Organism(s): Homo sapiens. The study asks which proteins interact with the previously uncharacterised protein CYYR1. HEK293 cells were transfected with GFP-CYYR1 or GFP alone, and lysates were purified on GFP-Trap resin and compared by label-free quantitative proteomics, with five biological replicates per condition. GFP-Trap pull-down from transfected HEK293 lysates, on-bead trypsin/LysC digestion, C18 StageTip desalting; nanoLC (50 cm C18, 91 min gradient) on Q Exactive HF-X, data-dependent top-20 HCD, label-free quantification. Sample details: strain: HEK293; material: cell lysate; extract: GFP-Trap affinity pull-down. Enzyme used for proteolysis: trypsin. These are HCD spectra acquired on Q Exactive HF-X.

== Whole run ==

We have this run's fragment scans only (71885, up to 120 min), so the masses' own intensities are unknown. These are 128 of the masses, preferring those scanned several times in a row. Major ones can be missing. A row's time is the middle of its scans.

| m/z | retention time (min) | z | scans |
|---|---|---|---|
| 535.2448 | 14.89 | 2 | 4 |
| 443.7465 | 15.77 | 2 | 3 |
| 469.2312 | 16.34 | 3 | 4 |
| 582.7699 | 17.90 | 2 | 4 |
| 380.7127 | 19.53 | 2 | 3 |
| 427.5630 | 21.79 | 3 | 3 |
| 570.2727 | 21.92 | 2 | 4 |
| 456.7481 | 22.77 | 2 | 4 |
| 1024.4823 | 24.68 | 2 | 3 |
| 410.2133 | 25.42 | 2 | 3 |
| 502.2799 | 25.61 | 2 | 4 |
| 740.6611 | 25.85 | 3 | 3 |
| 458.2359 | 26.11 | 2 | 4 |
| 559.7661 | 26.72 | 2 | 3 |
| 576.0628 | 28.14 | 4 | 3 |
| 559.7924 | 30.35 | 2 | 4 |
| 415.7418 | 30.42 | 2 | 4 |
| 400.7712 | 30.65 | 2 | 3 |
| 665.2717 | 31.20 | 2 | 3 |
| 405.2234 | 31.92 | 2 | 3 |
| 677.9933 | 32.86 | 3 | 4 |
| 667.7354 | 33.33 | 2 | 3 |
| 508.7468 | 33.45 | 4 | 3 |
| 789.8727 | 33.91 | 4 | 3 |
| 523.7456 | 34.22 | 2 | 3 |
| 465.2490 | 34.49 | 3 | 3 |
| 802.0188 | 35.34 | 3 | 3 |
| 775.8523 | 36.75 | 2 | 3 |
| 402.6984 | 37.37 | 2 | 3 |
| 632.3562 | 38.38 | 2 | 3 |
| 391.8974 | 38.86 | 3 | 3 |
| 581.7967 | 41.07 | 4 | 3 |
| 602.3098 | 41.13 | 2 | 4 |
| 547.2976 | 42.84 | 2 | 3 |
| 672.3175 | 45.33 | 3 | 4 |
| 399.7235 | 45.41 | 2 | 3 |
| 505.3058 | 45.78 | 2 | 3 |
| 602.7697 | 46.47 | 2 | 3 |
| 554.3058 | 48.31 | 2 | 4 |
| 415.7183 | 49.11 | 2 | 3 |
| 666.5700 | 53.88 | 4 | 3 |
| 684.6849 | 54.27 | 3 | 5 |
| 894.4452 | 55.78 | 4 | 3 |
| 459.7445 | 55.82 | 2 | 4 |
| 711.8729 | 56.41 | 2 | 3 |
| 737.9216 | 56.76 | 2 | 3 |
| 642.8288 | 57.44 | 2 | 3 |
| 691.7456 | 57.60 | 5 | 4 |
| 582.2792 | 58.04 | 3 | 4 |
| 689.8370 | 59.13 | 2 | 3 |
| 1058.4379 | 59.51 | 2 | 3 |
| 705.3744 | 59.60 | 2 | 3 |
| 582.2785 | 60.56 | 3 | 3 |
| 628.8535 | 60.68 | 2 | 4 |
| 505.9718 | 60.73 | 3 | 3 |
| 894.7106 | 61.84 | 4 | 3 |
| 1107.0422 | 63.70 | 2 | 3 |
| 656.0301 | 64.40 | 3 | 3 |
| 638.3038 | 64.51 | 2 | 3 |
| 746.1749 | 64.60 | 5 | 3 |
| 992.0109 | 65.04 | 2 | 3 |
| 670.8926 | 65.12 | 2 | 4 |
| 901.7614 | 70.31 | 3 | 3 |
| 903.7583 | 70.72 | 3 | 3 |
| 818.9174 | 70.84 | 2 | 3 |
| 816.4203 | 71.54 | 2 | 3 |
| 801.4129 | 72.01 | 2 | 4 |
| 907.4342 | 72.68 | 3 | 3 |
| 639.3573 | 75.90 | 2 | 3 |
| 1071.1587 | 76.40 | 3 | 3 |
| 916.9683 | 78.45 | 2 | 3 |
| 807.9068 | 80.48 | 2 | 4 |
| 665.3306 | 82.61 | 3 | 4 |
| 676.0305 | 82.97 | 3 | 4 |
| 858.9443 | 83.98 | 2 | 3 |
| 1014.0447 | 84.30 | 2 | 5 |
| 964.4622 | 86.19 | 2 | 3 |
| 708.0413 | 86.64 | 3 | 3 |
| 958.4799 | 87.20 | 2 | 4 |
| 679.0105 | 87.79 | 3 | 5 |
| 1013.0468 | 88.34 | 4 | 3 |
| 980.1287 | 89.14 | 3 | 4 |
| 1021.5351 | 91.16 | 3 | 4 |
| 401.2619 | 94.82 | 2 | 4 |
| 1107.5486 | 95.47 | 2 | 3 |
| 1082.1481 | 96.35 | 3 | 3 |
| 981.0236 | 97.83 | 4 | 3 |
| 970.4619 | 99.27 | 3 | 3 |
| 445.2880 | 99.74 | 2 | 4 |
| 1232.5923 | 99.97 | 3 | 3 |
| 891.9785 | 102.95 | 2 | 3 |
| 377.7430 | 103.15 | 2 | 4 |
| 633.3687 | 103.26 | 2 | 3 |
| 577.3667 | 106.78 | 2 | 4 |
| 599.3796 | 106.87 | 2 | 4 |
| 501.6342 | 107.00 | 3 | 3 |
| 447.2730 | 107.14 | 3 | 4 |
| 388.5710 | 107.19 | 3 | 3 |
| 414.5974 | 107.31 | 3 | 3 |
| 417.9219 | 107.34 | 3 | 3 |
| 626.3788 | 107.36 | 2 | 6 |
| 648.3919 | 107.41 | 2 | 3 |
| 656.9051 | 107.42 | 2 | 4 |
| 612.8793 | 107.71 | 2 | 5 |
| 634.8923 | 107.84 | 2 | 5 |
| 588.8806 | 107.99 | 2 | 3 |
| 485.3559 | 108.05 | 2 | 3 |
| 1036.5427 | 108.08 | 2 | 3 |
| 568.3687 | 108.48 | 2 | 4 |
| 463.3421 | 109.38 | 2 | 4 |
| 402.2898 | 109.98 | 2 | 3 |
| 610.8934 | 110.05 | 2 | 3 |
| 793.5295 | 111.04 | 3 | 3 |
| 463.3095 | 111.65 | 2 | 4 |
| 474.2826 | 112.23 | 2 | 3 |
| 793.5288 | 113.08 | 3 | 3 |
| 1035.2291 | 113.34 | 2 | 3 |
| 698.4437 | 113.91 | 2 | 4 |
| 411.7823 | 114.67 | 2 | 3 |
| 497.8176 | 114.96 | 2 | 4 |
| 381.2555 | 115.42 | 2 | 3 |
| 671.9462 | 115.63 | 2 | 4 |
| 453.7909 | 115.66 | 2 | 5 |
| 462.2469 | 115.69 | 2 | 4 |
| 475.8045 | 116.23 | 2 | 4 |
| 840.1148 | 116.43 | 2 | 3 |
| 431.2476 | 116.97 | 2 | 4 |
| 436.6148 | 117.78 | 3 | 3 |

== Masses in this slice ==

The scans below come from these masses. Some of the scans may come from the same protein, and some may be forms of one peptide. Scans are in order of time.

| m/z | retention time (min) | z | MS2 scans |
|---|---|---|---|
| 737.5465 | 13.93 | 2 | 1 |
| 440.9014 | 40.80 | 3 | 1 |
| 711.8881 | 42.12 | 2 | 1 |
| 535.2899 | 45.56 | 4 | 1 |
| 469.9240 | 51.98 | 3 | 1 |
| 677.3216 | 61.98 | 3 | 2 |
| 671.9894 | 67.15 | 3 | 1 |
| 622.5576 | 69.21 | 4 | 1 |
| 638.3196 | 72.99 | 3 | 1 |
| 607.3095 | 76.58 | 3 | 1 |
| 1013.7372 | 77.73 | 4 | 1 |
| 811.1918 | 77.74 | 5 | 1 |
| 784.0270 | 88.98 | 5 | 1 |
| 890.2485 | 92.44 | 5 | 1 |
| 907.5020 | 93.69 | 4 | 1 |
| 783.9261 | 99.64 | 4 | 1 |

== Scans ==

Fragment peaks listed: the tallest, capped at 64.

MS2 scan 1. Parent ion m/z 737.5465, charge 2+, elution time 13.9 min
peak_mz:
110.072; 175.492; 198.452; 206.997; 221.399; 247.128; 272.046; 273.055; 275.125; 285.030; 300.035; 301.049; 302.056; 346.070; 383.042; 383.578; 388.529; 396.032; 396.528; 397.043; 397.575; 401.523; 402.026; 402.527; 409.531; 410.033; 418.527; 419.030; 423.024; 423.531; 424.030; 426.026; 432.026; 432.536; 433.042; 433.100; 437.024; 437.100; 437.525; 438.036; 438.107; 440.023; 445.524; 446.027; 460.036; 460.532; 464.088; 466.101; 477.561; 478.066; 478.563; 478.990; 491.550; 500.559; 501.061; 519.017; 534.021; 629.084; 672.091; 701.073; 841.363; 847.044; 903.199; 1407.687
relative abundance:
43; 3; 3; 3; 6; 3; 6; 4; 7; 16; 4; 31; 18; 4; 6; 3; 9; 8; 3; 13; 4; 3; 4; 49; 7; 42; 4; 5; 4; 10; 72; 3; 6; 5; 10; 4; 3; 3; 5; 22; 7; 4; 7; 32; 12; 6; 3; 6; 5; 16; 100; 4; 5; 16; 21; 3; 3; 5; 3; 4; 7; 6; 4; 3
Marked peaks: no assignments
Call: no peptide assigned

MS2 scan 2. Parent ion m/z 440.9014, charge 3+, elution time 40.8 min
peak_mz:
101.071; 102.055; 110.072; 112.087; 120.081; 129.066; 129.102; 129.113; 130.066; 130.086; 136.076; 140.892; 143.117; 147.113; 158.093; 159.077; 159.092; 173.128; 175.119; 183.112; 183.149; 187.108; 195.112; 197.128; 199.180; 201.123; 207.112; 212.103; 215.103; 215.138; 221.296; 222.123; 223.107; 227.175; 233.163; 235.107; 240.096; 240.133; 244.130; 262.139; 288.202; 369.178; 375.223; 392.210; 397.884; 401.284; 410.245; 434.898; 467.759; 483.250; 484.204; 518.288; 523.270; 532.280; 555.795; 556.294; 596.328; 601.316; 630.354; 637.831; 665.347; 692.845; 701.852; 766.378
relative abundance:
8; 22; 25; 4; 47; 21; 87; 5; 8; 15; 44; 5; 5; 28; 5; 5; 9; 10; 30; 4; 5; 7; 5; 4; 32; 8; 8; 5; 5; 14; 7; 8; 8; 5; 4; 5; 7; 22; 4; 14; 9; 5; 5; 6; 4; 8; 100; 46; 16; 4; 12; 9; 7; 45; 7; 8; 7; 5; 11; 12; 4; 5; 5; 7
Marked peaks:
- 175.119: y1 +R
- 288.202: y2 +I
- 401.284: y3 +L
- 410.245: y6(2+) +FRD
- 467.759: y7(2+) +D
- 532.280: y8(2+) +E
- 596.328: y9(2+) +K
- 397.884: y9(3+)
- 158.093: y1-17
- 523.270: y8-18(2+)
- 240.133: b2-18
- 369.178: b3-18
- 484.204: b4-18
- 102.055: a1
- 434.898: p-18(3+)
- 199.180: LI-28 internal
- 227.175: LI internal
- 112.087: Imm-R-17
- 120.081: Imm-F
- 129.113: Imm-R
Call: EKEDFRDLIR, 99%
Protein: NEDD8-activating enzyme E1 regulatory subunit (NAE1, Q13564)

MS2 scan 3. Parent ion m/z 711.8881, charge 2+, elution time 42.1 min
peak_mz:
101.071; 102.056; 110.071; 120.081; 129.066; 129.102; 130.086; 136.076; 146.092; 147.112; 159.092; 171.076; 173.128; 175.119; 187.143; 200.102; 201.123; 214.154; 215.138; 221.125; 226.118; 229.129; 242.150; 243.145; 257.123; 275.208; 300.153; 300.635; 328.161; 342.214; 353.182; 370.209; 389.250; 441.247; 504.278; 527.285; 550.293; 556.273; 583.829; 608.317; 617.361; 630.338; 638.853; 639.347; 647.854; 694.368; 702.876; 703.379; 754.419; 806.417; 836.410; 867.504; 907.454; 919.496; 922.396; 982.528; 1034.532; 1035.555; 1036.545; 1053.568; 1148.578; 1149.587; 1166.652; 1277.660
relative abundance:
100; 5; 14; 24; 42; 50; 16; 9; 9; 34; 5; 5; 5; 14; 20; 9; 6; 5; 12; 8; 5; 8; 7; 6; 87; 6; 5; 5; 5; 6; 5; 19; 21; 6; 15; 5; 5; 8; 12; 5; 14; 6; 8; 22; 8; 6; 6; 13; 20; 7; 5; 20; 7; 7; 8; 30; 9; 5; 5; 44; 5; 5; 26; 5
Marked peaks:
- 147.112: y1 +K
- 275.208: y2 +K
- 389.250: y3 +N
- 504.278: y4 +D
- 617.361: y5 +L
- 754.419: y6 +H
- 867.504: y7 +L
- 982.528: y8 +D
- 1053.568: y9 +A
- 527.285: y9(2+)
- 1166.652: y10 +L
- 583.829: y10(2+)
- 647.854: y11(2+) +Q
- 129.066: b2 +GA
- 257.123: b3 +Q
- 370.209: b4 +L
- 441.247: b5 +A
- 556.273: b6 +D
- 806.417: b8 +LH
- 919.496: b9 +L
- 1034.532: b10 +D
- 1148.578: b11 +N
- 129.102: y1-18
- 130.086: y1-17
- 1035.555: y9-18
- 1036.545: y9-17
- 638.853: y11-18(2+)
- 639.347: y11-17(2+)
- 353.182: b4-17
- 101.071: a2
- 229.129: a3
- 342.214: a4
- 702.876: p-18(2+)
- 703.379: p-17(2+)
- 200.102: AQ internal
- 214.154: QL-28 internal
- 242.150: QL internal
- 243.145: NK internal
- 300.153: LAD internal
- 110.071: Imm-H
- 1149.587: b11 iso1
Call: GAQLADLHLDNKK, 99%
Protein: Ketosamine-3-kinase (FN3KRP, Q9HA64)

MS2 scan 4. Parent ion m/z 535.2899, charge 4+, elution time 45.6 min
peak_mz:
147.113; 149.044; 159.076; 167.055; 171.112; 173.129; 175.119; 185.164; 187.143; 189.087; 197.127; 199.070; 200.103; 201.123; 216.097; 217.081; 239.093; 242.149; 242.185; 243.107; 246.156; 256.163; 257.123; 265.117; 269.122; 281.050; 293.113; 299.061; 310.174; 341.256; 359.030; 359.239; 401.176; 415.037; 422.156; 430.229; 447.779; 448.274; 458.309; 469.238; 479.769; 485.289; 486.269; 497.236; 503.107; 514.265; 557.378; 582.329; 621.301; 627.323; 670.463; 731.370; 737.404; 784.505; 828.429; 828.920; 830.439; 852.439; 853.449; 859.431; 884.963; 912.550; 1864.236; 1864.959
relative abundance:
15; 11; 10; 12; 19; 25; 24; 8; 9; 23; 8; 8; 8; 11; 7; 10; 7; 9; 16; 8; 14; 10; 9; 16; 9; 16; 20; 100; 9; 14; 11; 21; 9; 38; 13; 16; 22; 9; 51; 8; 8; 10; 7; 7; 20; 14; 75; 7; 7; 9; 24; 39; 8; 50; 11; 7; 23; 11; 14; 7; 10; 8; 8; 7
Marked peaks:
- 175.119: y1 +R
- 621.301: y5
- 828.429: y14(2+)
- 884.963: y15(2+) +L
- 171.112: b2 +LG
- 242.149: b3 +A
Call: LGAQLADLHLDNKKLGEM[+15.9949]R, 90%
Protein: Ketosamine-3-kinase (FN3KRP, Q9HA64)
Likely interfering peptide: ASQNLVVLAR (2+, m/z 535.82): b2 159.076, y2 246.156, y3 359.239, b4 401.176, y4 458.309, y5 557.378, y6 670.463, y7 784.505

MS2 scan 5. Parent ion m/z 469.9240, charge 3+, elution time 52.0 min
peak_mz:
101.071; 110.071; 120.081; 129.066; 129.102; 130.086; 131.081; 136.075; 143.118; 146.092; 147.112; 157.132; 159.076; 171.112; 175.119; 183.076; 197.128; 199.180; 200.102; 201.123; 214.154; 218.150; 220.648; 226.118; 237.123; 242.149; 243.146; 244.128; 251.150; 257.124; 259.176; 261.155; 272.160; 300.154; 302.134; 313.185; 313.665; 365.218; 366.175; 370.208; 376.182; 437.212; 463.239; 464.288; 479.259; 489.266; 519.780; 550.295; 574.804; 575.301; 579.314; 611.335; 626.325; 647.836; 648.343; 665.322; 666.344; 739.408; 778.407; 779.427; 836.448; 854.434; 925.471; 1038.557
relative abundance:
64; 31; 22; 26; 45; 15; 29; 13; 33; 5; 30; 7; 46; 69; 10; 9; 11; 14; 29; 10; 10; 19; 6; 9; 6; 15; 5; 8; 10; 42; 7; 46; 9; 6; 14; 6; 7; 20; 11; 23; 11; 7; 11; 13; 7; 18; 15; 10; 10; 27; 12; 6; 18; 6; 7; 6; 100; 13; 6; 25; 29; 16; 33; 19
Against scan 4, this peptide measures about 730.38 Da lighter. Shared peaks include that scan's b2 and b3. Shifted by that mass, divided by the ion's charge: scan 4's y14(2+) to 463.239 (y8(2+) here), y15(2+) to 519.780 (y9(2+) here).
Marked peaks:
- 147.112: y1 +K
- 261.155: y2 +N
- 131.081: y2(2+)
- 376.182: y3 +D
- 489.266: y4 +L
- 626.325: y5 +H
- 313.665: y5(2+)
- 739.408: y6 +L
- 854.434: y7 +D
- 925.471: y8 +A
- 463.239: y8(2+)
- 1038.557: y9 +L
- 519.780: y9(2+)
- 647.836: y12(2+) +GAQ
- 171.112: b2 +LG
- 242.149: b3 +A
- 370.208: b4 +Q
- 129.102: y1-18
- 130.086: y1-17
- 243.146: y2-18
- 244.128: y2-17
- 574.804: y10-18(2+)
- 575.301: y10-17(2+)
- 143.118: a2
- 214.154: a3
- 129.066: GA internal
- 200.102: AQ internal
- 251.150: LH internal
- 257.124: GAQ internal
- 300.154: LAD internal
- 313.185: AQL internal
- 366.175: DLH internal
- 437.212: ADLH internal
- 479.259: DLHL internal
- 101.071: Imm-Q
- 110.071: Imm-H
- 648.343: y12(2+) iso1
Call: LGAQLADLHLDNK, 99%
Protein: Ketosamine-3-kinase (FN3KRP, Q9HA64)
Likely interfering peptide: TGISDVFAK (2+, m/z 469.25): b2 159.076, y2 218.150, b3 272.160, y3 365.218, y4 464.288, y5 579.314, y6 666.344, y7 779.427, y8 836.448

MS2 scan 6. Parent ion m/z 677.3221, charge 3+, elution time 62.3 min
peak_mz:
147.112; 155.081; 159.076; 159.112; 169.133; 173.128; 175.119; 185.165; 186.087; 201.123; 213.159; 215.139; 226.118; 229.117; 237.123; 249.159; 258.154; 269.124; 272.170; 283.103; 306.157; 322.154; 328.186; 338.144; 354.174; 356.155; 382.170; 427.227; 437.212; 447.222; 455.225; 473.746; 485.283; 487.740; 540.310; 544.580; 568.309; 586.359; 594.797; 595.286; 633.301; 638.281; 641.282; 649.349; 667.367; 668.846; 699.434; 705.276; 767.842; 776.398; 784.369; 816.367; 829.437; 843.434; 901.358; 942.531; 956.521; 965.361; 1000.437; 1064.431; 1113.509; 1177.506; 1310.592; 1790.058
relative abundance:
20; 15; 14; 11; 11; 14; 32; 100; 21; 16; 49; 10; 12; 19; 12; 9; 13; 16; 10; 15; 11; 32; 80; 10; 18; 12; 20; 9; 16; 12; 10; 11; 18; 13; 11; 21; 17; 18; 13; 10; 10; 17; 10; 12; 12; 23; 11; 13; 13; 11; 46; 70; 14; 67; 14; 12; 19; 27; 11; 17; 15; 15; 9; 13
Marked peaks:
- 175.119: y1 +R
- 322.154: y2 +M[+15.9949]
- 705.276: y5 +HMD
- 965.361: y7 +ME
- 1064.431: y8 +V
- 1177.506: y9 +L
- 767.842: y14(2+)
- 816.367: y15(2+) +P
- 213.159: b2 +VL
- 328.186: b3 +D
- 258.154: y2-64
- 641.282: y5-64
- 901.358: y7-64
- 1000.437: y8-64
- 1113.509: y9-64
- 784.369: y15-64(2+)
- 185.165: a2
- 226.118: APG internal
- 269.124: PGGG internal
- 356.155: PGGGS internal
- 455.225: PGGGSV internal
Call: VLDAPGGGSVLVMEHMDM[+15.9949]R, 60%; alternatively VLDAPGGGSVLVMEHM[+15.9949]DMR, 40%
Same sequence; the site is what is uncertain.
Protein: Ketosamine-3-kinase (FN3KRP, Q9HA64)
Likely interfering peptide: QGNVLPLWGNEK (2+, m/z 677.86): y1 147.112, b2 186.087, y4 447.222, y5 633.301, y7 843.434, y8 956.521

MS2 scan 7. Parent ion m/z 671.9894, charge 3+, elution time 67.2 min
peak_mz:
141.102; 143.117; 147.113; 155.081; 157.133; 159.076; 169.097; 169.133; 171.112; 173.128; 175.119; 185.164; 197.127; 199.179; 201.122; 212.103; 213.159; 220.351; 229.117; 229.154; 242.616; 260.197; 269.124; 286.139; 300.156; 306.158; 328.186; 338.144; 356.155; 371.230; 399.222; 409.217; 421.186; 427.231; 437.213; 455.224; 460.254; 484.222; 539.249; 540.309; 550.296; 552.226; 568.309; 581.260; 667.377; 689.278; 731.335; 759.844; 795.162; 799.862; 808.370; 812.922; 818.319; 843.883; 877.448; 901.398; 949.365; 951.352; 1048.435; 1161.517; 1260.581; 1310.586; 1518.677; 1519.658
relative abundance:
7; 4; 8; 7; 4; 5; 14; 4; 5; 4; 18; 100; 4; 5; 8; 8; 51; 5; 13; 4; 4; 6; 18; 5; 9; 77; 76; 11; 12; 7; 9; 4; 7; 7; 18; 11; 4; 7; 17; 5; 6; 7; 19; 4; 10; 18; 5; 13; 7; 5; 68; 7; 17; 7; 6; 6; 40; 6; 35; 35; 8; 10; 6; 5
Marked peaks:
- 175.119: y1 +R
- 306.158: y2 +M
- 421.186: y3 +D
- 552.226: y4 +M
- 689.278: y5 +H
- 818.319: y6 +E
- 949.365: y7 +M
- 1048.435: y8 +V
- 1161.517: y9 +L
- 581.260: y9(2+)
- 1260.581: y10 +V
- 731.335: y13(2+) +GGS
- 1518.677: y14 +G
- 759.844: y14(2+)
- 808.370: y15(2+) +P
- 843.883: y16(2+) +A
- 901.398: y17(2+) +D
- 213.159: b2 +VL
- 328.186: b3 +D
- 399.222: b4 +A
- 799.862: y15-17(2+)
- 185.164: a2
- 371.230: a4
- 141.102: AP-28 internal
- 155.081: PG internal
- 169.097: AP internal
- 201.122: LD-28 internal
- 212.103: PGG internal
- 229.117: LD internal
- 269.124: PGGG internal
- 300.156: LDA internal
- 356.155: PGGGS internal
- 455.224: PGGGSV internal
Call: VLDAPGGGSVLVMEHMDMR, 99%
Protein: Ketosamine-3-kinase (FN3KRP, Q9HA64)

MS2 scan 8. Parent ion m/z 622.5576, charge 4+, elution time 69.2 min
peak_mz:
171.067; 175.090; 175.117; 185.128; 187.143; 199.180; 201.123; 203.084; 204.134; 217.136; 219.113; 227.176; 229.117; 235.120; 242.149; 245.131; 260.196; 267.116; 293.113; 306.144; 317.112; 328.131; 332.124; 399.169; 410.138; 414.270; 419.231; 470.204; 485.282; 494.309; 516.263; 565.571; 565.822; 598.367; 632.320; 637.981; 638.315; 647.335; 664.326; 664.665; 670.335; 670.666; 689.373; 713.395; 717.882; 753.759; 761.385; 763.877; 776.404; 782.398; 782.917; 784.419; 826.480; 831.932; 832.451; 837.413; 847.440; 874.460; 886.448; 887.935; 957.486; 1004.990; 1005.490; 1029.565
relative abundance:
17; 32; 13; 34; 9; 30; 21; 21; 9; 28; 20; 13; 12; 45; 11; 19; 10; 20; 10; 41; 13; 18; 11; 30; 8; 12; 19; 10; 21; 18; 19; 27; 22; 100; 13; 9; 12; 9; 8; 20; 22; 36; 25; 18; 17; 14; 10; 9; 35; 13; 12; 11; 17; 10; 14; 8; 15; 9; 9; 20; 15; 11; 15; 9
Marked peaks:
- 260.196: y2 +LK
- 494.309: y4 +PH
- 886.448: y7 +NMF
- 957.486: y8 +A
- 763.877: y13(2+)
- 837.413: y14(2+) +F
- 887.935: y15(2+) +T
- 637.981: y16(3+) +H
- 1004.990: y17(2+) +P
- 670.335: y17(3+)
- 185.128: b2 +LA
- 638.315: y16(3+) iso1
- 670.666: y17(3+) iso1
- 1005.490: y17(2+) iso1
Call: LAYMPHTFFIGDHANMFPHLK, 90%
Protein: UDP-N-acetylglucosamine--peptide N-acetylglucosaminyltransferase 110 kDa subunit (OGT, O15294)

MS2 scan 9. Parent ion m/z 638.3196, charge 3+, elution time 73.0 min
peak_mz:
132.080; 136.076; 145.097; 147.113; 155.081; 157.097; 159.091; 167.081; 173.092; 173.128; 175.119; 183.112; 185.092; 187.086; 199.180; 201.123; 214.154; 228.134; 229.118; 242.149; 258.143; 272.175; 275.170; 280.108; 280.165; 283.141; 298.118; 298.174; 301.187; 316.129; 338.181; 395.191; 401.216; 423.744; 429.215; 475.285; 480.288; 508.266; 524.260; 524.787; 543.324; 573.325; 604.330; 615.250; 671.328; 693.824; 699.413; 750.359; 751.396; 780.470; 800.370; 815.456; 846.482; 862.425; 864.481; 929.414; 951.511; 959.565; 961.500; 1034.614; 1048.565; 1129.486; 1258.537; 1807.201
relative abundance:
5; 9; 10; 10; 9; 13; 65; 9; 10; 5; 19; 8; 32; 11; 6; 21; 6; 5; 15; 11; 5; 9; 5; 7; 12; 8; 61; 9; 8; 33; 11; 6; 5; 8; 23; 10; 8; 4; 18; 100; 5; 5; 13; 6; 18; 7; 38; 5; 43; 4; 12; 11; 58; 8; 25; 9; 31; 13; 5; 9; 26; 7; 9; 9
Marked peaks:
- 175.119: y1 +R
- 338.181: y2 +Y
- 524.260: y3 +W
- 671.328: y4 +F
- 800.370: y5 +E
- 929.414: y6 +E
- 1129.486: y8 +AE
- 1258.537: y9 +E
- 693.824: y10(2+) +K
- 750.359: y11(2+) +L
- 173.092: b2 +AT
- 862.425: y13-17(2+)
- 155.081: b2-18
- 283.141: b3-18
- 145.097: a2
- 136.076: Imm-Y
- 159.091: Imm-W
Call: ATQLLKEAEEEFWYR, 99%
Protein: NADH dehydrogenase [ubiquinone] 1 beta subcomplex subunit 9 (NDUFB9, Q9Y6M9)

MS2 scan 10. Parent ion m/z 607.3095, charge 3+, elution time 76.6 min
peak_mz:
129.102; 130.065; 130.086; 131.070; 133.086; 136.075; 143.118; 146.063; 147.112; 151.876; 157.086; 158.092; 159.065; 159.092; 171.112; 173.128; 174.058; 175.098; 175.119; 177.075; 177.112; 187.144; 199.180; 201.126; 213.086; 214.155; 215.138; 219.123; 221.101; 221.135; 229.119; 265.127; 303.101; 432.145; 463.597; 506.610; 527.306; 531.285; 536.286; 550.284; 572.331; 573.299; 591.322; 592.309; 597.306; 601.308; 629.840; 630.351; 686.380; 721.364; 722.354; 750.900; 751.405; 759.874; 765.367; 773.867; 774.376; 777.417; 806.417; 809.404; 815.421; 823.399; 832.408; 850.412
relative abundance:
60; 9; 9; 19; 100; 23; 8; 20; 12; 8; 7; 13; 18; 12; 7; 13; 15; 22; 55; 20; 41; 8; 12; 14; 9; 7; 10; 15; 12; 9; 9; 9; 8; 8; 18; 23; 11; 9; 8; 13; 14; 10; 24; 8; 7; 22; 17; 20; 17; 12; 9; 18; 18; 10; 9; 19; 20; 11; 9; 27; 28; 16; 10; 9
Marked peaks:
- 175.119: y1 +R
- 721.364: y7
- 850.412: y8 +E
- 463.597: y12(3+)
- 506.610: y13(3+) +E
- 174.058: b1 +[+42.0106]-M
- 303.101: b2 +E
- 432.145: b3 +E
- 550.284: b8(2+)
- 773.867: b13(2+)
- 823.399: b14(2+) +V
- 158.092: y1-17
- 832.408: y8-18
- 573.299: y10-17(2+)
- 629.840: y11-17(2+)
- 686.380: y12-17(2+)
- 750.900: y13-17(2+)
- 815.421: y14-17(2+)
- 765.367: b13-17(2+)
- 146.063: a1
- 601.308: p-18(3+)
- 751.405: y13-17(2+) iso1
- 774.376: b13(2+) iso1
Call: [+42.0106]-MEELLRRELGCSSVR, 99%
Protein: Ketosamine-3-kinase (FN3KRP, Q9HA64)

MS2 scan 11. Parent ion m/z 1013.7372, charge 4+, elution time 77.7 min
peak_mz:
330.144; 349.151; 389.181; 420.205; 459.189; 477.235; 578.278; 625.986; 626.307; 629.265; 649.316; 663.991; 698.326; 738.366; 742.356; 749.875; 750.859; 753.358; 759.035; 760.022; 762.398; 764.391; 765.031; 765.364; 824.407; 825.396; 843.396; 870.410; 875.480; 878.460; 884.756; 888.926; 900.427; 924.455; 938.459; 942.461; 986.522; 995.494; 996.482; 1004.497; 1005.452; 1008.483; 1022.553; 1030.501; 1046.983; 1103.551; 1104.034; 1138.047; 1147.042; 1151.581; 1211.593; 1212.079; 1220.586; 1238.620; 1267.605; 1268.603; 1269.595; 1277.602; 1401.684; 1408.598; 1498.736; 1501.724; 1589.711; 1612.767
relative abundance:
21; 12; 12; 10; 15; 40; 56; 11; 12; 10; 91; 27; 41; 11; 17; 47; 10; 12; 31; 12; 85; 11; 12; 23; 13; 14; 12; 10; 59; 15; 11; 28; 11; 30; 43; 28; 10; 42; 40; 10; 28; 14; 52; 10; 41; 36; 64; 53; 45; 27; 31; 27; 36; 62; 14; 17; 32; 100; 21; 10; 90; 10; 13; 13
Marked peaks:
- 420.205: y4
- 477.235: y5 +G
- 578.278: y6 +T
- 649.316: y7 +A
- 762.398: y8 +L
- 875.480: y9 +I
- 1022.553: y10 +F
- 1151.581: y11 +E
- 1238.620: y12 +S
- 1401.684: y13 +Y
- 1498.736: y14 +P
- 749.875: y14(2+)
- 1612.767: y15 +N
- 1267.605: b12
- 738.366: b14(2+) +AH
- 824.407: b16(2+) +TA
- 888.926: b17(2+) +E
- 938.459: b18(2+) +V
- 625.986: b18(3+)
- 995.494: b19(2+) +N
- 663.991: b19(3+)
- 1046.983: b20(2+) +C
- 698.326: b20(3+)
- 1103.551: b21(2+) +L
- 1147.042: b22(2+) +S
- 765.031: b22(3+)
- 1220.586: b23(2+) +F
- 1277.602: b24(2+) +N
- 1211.593: b34(3+)
- 1138.047: b22-18(2+)
- 1212.079: b23-17(2+)
- 1268.603: b24-18(2+)
- 349.151: SFN internal
- 765.364: b22(3+) iso1
Call: SNTTSKPSHLVDAHTAEVNCLSFNPYSEFILATGSADK, 99%
Protein: Histone-binding protein RBBP7 (RBBP7, Q16576)

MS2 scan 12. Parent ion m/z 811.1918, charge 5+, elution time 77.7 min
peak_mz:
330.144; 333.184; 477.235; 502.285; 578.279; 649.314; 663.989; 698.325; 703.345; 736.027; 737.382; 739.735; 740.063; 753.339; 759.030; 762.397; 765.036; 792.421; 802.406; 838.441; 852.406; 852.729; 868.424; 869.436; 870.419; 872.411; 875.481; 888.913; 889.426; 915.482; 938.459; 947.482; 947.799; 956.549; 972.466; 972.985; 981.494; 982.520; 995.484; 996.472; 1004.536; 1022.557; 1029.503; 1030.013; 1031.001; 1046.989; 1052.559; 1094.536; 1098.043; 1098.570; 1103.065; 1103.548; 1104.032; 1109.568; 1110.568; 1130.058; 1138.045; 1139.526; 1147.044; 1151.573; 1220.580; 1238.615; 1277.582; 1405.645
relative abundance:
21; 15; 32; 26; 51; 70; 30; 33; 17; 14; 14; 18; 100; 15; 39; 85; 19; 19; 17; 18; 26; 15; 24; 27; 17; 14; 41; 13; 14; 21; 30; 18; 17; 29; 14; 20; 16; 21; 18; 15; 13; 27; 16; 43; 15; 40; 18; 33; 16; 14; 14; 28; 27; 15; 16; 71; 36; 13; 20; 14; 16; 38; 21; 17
The same neutral mass as scan 11, in a different charge state and at about the same time. Shared peaks include scan 11's y5, y6, y7, y8, y9, y10, y11 and y12.
Marked peaks:
- 477.235: y5
- 578.279: y6 +T
- 649.314: y7 +A
- 762.397: y8 +L
- 875.481: y9 +I
- 1022.557: y10 +F
- 1151.573: y11 +E
- 1238.615: y12 +S
- 888.913: b17(2+)
- 938.459: b18(2+) +V
- 995.484: b19(2+) +N
- 663.989: b19(3+)
- 1046.989: b20(2+) +C
- 698.325: b20(3+)
- 1103.548: b21(2+) +L
- 736.027: b21(3+)
- 1147.044: b22(2+) +S
- 765.036: b22(3+)
- 1220.580: b23(2+) +F
- 1277.582: b24(2+) +N
- 1004.536: y10-18
- 1094.536: b21-18(2+)
- 1138.045: b22-18(2+)
Call: SNTTSKPSHLVDAHTAEVNCLSFNPYSEFILATGSADK, 90%
Protein: Histone-binding protein RBBP7 (RBBP7, Q16576)

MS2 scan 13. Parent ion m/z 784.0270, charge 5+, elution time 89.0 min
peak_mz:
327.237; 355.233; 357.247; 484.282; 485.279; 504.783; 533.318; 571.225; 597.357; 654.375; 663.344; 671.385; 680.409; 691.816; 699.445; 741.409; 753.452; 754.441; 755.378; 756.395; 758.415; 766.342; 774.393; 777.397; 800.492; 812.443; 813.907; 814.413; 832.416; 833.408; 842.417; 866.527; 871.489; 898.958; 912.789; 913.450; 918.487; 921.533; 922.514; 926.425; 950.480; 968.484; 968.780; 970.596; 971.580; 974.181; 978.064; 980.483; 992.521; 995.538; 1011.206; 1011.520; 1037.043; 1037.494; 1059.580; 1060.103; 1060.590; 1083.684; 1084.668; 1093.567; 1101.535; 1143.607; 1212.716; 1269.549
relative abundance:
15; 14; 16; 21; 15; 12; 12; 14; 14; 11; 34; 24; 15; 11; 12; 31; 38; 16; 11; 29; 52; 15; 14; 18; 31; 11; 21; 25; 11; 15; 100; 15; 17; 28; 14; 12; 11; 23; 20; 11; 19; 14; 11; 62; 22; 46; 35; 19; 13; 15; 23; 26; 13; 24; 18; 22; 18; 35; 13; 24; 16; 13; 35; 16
Marked peaks:
- 671.385: y7
- 758.415: y8 +S
- 871.489: y9 +I
- 504.783: y10(2+) +H
- 663.344: y13(2+) +TTD
- 756.395: y15(2+) +SV
- 813.907: y16(2+) +D
- 842.417: y17(2+) +G
- 898.958: y18(2+) +L
- 980.483: y19(2+) +Y
- 1037.043: y20(2+) +L
- 1093.567: y21(2+) +L
- 912.789: y26(3+)
- 950.480: y27(3+) +I
- 974.181: y28(3+) +A
- 753.452: b7
- 866.527: b8 +L
- 533.318: b10(2+) +QA
- 654.375: b12(2+) +IE
- 921.533: b17(2+)
- 978.064: b18(2+) +L
- 1059.580: b19(2+) +Y
- 485.279: y5-18
- 833.408: y17-18(2+)
- 814.413: y16(2+) iso1
Call: LTKEPIALQAIENAHVLLYLGDSVTTDHISPAGSIAR selected as M+2, 99%
Protein: Iron-responsive element-binding protein 2 (IREB2, P48200)

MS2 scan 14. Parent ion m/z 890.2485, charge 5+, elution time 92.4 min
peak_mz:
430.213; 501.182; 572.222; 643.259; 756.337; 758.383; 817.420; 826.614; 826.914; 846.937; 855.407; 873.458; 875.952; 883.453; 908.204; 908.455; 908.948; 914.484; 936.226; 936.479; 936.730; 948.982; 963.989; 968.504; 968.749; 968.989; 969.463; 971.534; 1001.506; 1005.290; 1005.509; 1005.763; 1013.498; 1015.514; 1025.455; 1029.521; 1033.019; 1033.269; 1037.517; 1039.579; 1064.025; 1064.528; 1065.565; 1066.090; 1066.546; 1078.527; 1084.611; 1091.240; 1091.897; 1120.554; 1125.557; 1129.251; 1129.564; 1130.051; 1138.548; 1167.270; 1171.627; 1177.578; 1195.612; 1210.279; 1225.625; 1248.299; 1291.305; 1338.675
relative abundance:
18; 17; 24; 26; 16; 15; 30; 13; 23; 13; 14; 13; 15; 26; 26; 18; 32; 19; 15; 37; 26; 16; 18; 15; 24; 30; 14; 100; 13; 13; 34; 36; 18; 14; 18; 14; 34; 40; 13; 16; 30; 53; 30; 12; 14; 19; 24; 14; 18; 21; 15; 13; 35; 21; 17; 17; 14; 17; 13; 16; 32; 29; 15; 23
Marked peaks:
- 758.383: y13(2+)
- 826.914: y14(2+) +H
- 883.453: y15(2+) +I
- 948.982: y16(2+) +M
- 1013.498: y17(2+) +E
- 1064.025: y18(2+) +T
- 1120.554: y19(2+) +L
- 1225.625: y21(2+) +PL
- 817.420: y21(3+)
- 1338.675: y23(2+) +PE
- 1015.514: y26(3+) +RPD
- 1091.240: y28(3+) +NL
- 1167.270: y30(3+) +DL
- 1210.279: y31(3+) +E
- 430.213: b4
- 908.455: y8-17
- 1064.528: y18(2+) iso1
Call: MAVQFELEDLNLRPDPEPLLTEMIHEAAYRENTVGLHR, 90%
Protein: Mitochondrial-processing peptidase subunit alpha (PMPCA, Q10713)

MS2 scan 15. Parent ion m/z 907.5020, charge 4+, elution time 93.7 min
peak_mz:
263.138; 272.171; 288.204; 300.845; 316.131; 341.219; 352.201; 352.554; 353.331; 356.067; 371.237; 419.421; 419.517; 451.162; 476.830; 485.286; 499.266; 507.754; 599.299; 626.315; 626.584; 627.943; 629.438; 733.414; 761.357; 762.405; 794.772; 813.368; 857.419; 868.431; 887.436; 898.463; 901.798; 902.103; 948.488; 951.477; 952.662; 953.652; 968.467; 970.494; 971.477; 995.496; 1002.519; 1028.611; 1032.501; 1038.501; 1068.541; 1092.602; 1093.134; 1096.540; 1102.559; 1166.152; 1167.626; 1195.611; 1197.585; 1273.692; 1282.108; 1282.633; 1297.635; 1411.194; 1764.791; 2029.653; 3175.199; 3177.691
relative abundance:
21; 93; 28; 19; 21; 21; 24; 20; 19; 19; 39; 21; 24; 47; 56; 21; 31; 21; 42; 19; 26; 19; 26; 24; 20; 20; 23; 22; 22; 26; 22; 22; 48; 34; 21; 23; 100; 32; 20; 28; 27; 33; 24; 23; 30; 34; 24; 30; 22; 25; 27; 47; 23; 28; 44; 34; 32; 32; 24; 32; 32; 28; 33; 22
Marked peaks:
- 629.438: y6
- 952.662: y9 +PLI
- 476.830: y9(2+)
- 1166.152: y21(2+)
- 1092.602: y30(3+)
- 352.201: b3 +TIH
- 499.266: b4 +F
- 868.431: b8
- 1197.585: b11 +TLD
- 599.299: b11(2+)
- 951.477: b9-18
- 970.494: b18-17(2+)
Call: TIHFPSGQTLDVFEAAELYQKEGIPLIILAGKK, 60%; alternatively another sequence or form, 40%
Protein: Iron-responsive element-binding protein 2 (IREB2, P48200), if the peptide is right

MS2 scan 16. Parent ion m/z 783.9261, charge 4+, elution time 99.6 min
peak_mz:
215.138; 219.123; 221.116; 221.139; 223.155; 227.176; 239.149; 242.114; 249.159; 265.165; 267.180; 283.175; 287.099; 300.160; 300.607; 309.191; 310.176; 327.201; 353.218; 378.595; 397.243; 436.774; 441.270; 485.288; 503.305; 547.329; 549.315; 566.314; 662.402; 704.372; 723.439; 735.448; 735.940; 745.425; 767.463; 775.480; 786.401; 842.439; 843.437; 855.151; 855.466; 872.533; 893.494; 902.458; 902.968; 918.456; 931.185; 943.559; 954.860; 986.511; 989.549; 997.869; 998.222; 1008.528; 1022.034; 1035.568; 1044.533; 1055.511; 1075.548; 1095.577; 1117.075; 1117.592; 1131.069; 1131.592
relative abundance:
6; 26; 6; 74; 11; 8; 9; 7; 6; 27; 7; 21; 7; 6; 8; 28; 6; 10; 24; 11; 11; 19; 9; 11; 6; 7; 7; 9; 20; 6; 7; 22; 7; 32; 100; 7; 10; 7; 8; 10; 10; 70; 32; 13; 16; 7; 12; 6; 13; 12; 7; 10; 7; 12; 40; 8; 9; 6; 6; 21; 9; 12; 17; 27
Marked peaks:
- 549.315: y4
- 662.402: y5 +L
- 775.480: y6 +I
- 872.533: y7 +P
- 436.774: y7(2+)
- 943.559: y8 +A
- 1044.533: b10
- 902.458: b16(2+)
- 986.511: b18(2+) +PA
- 1022.034: b19(2+) +A
- 1095.577: b20(2+) +F
- 1131.069: b21(2+) +A
- 397.243: b4-18
Call: ISTLRDETGAIFIDRDPAAFAPILNFLR, 90%
Protein: BTB/POZ domain-containing protein KCTD3 (KCTD3, Q9Y597)

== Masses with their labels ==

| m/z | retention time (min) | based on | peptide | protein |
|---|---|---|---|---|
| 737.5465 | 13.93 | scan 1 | unknown | - |
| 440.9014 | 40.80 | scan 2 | EKEDFRDLIR | NAE1 |
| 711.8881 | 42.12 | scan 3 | GAQLADLHLDNKK | FN3KRP |
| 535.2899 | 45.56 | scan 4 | LGAQLADLHLDNKKLGEM[+15.9949]R | FN3KRP |
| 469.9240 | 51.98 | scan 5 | LGAQLADLHLDNK | FN3KRP |
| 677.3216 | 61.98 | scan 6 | VLDAPGGGSVLVMEHMDM[+15.9949]R (site uncertain) | FN3KRP |
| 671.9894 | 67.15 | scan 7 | VLDAPGGGSVLVMEHMDMR | FN3KRP |
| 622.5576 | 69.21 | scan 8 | LAYMPHTFFIGDHANMFPHLK | OGT |
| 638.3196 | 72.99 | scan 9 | ATQLLKEAEEEFWYR | NDUFB9 |
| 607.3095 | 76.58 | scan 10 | [+42.0106]-MEELLRRELGCSSVR | FN3KRP |
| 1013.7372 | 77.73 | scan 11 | SNTTSKPSHLVDAHTAEVNCLSFNPYSEFILATGSADK | RBBP7 |
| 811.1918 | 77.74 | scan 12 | SNTTSKPSHLVDAHTAEVNCLSFNPYSEFILATGSADK | RBBP7 |
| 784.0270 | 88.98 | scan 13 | LTKEPIALQAIENAHVLLYLGDSVTTDHISPAGSIAR selected as M+2 | IREB2 |
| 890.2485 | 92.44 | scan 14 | MAVQFELEDLNLRPDPEPLLTEMIHEAAYRENTVGLHR | PMPCA |
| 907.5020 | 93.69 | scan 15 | TIHFPSGQTLDVFEAAELYQKEGIPLIILAGKK (uncertain) | IREB2, if the peptide is right |
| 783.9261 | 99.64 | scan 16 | ISTLRDETGAIFIDRDPAAFAPILNFLR | KCTD3 |

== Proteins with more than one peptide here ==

- Scans 3, 4, 5, 6, 7 and 10: 5 peptides of Ketosamine-3-kinase (FN3KRP, Q9HA64). These scans cover residues 1-15, 76-94 and 103-121 of its 309 residues.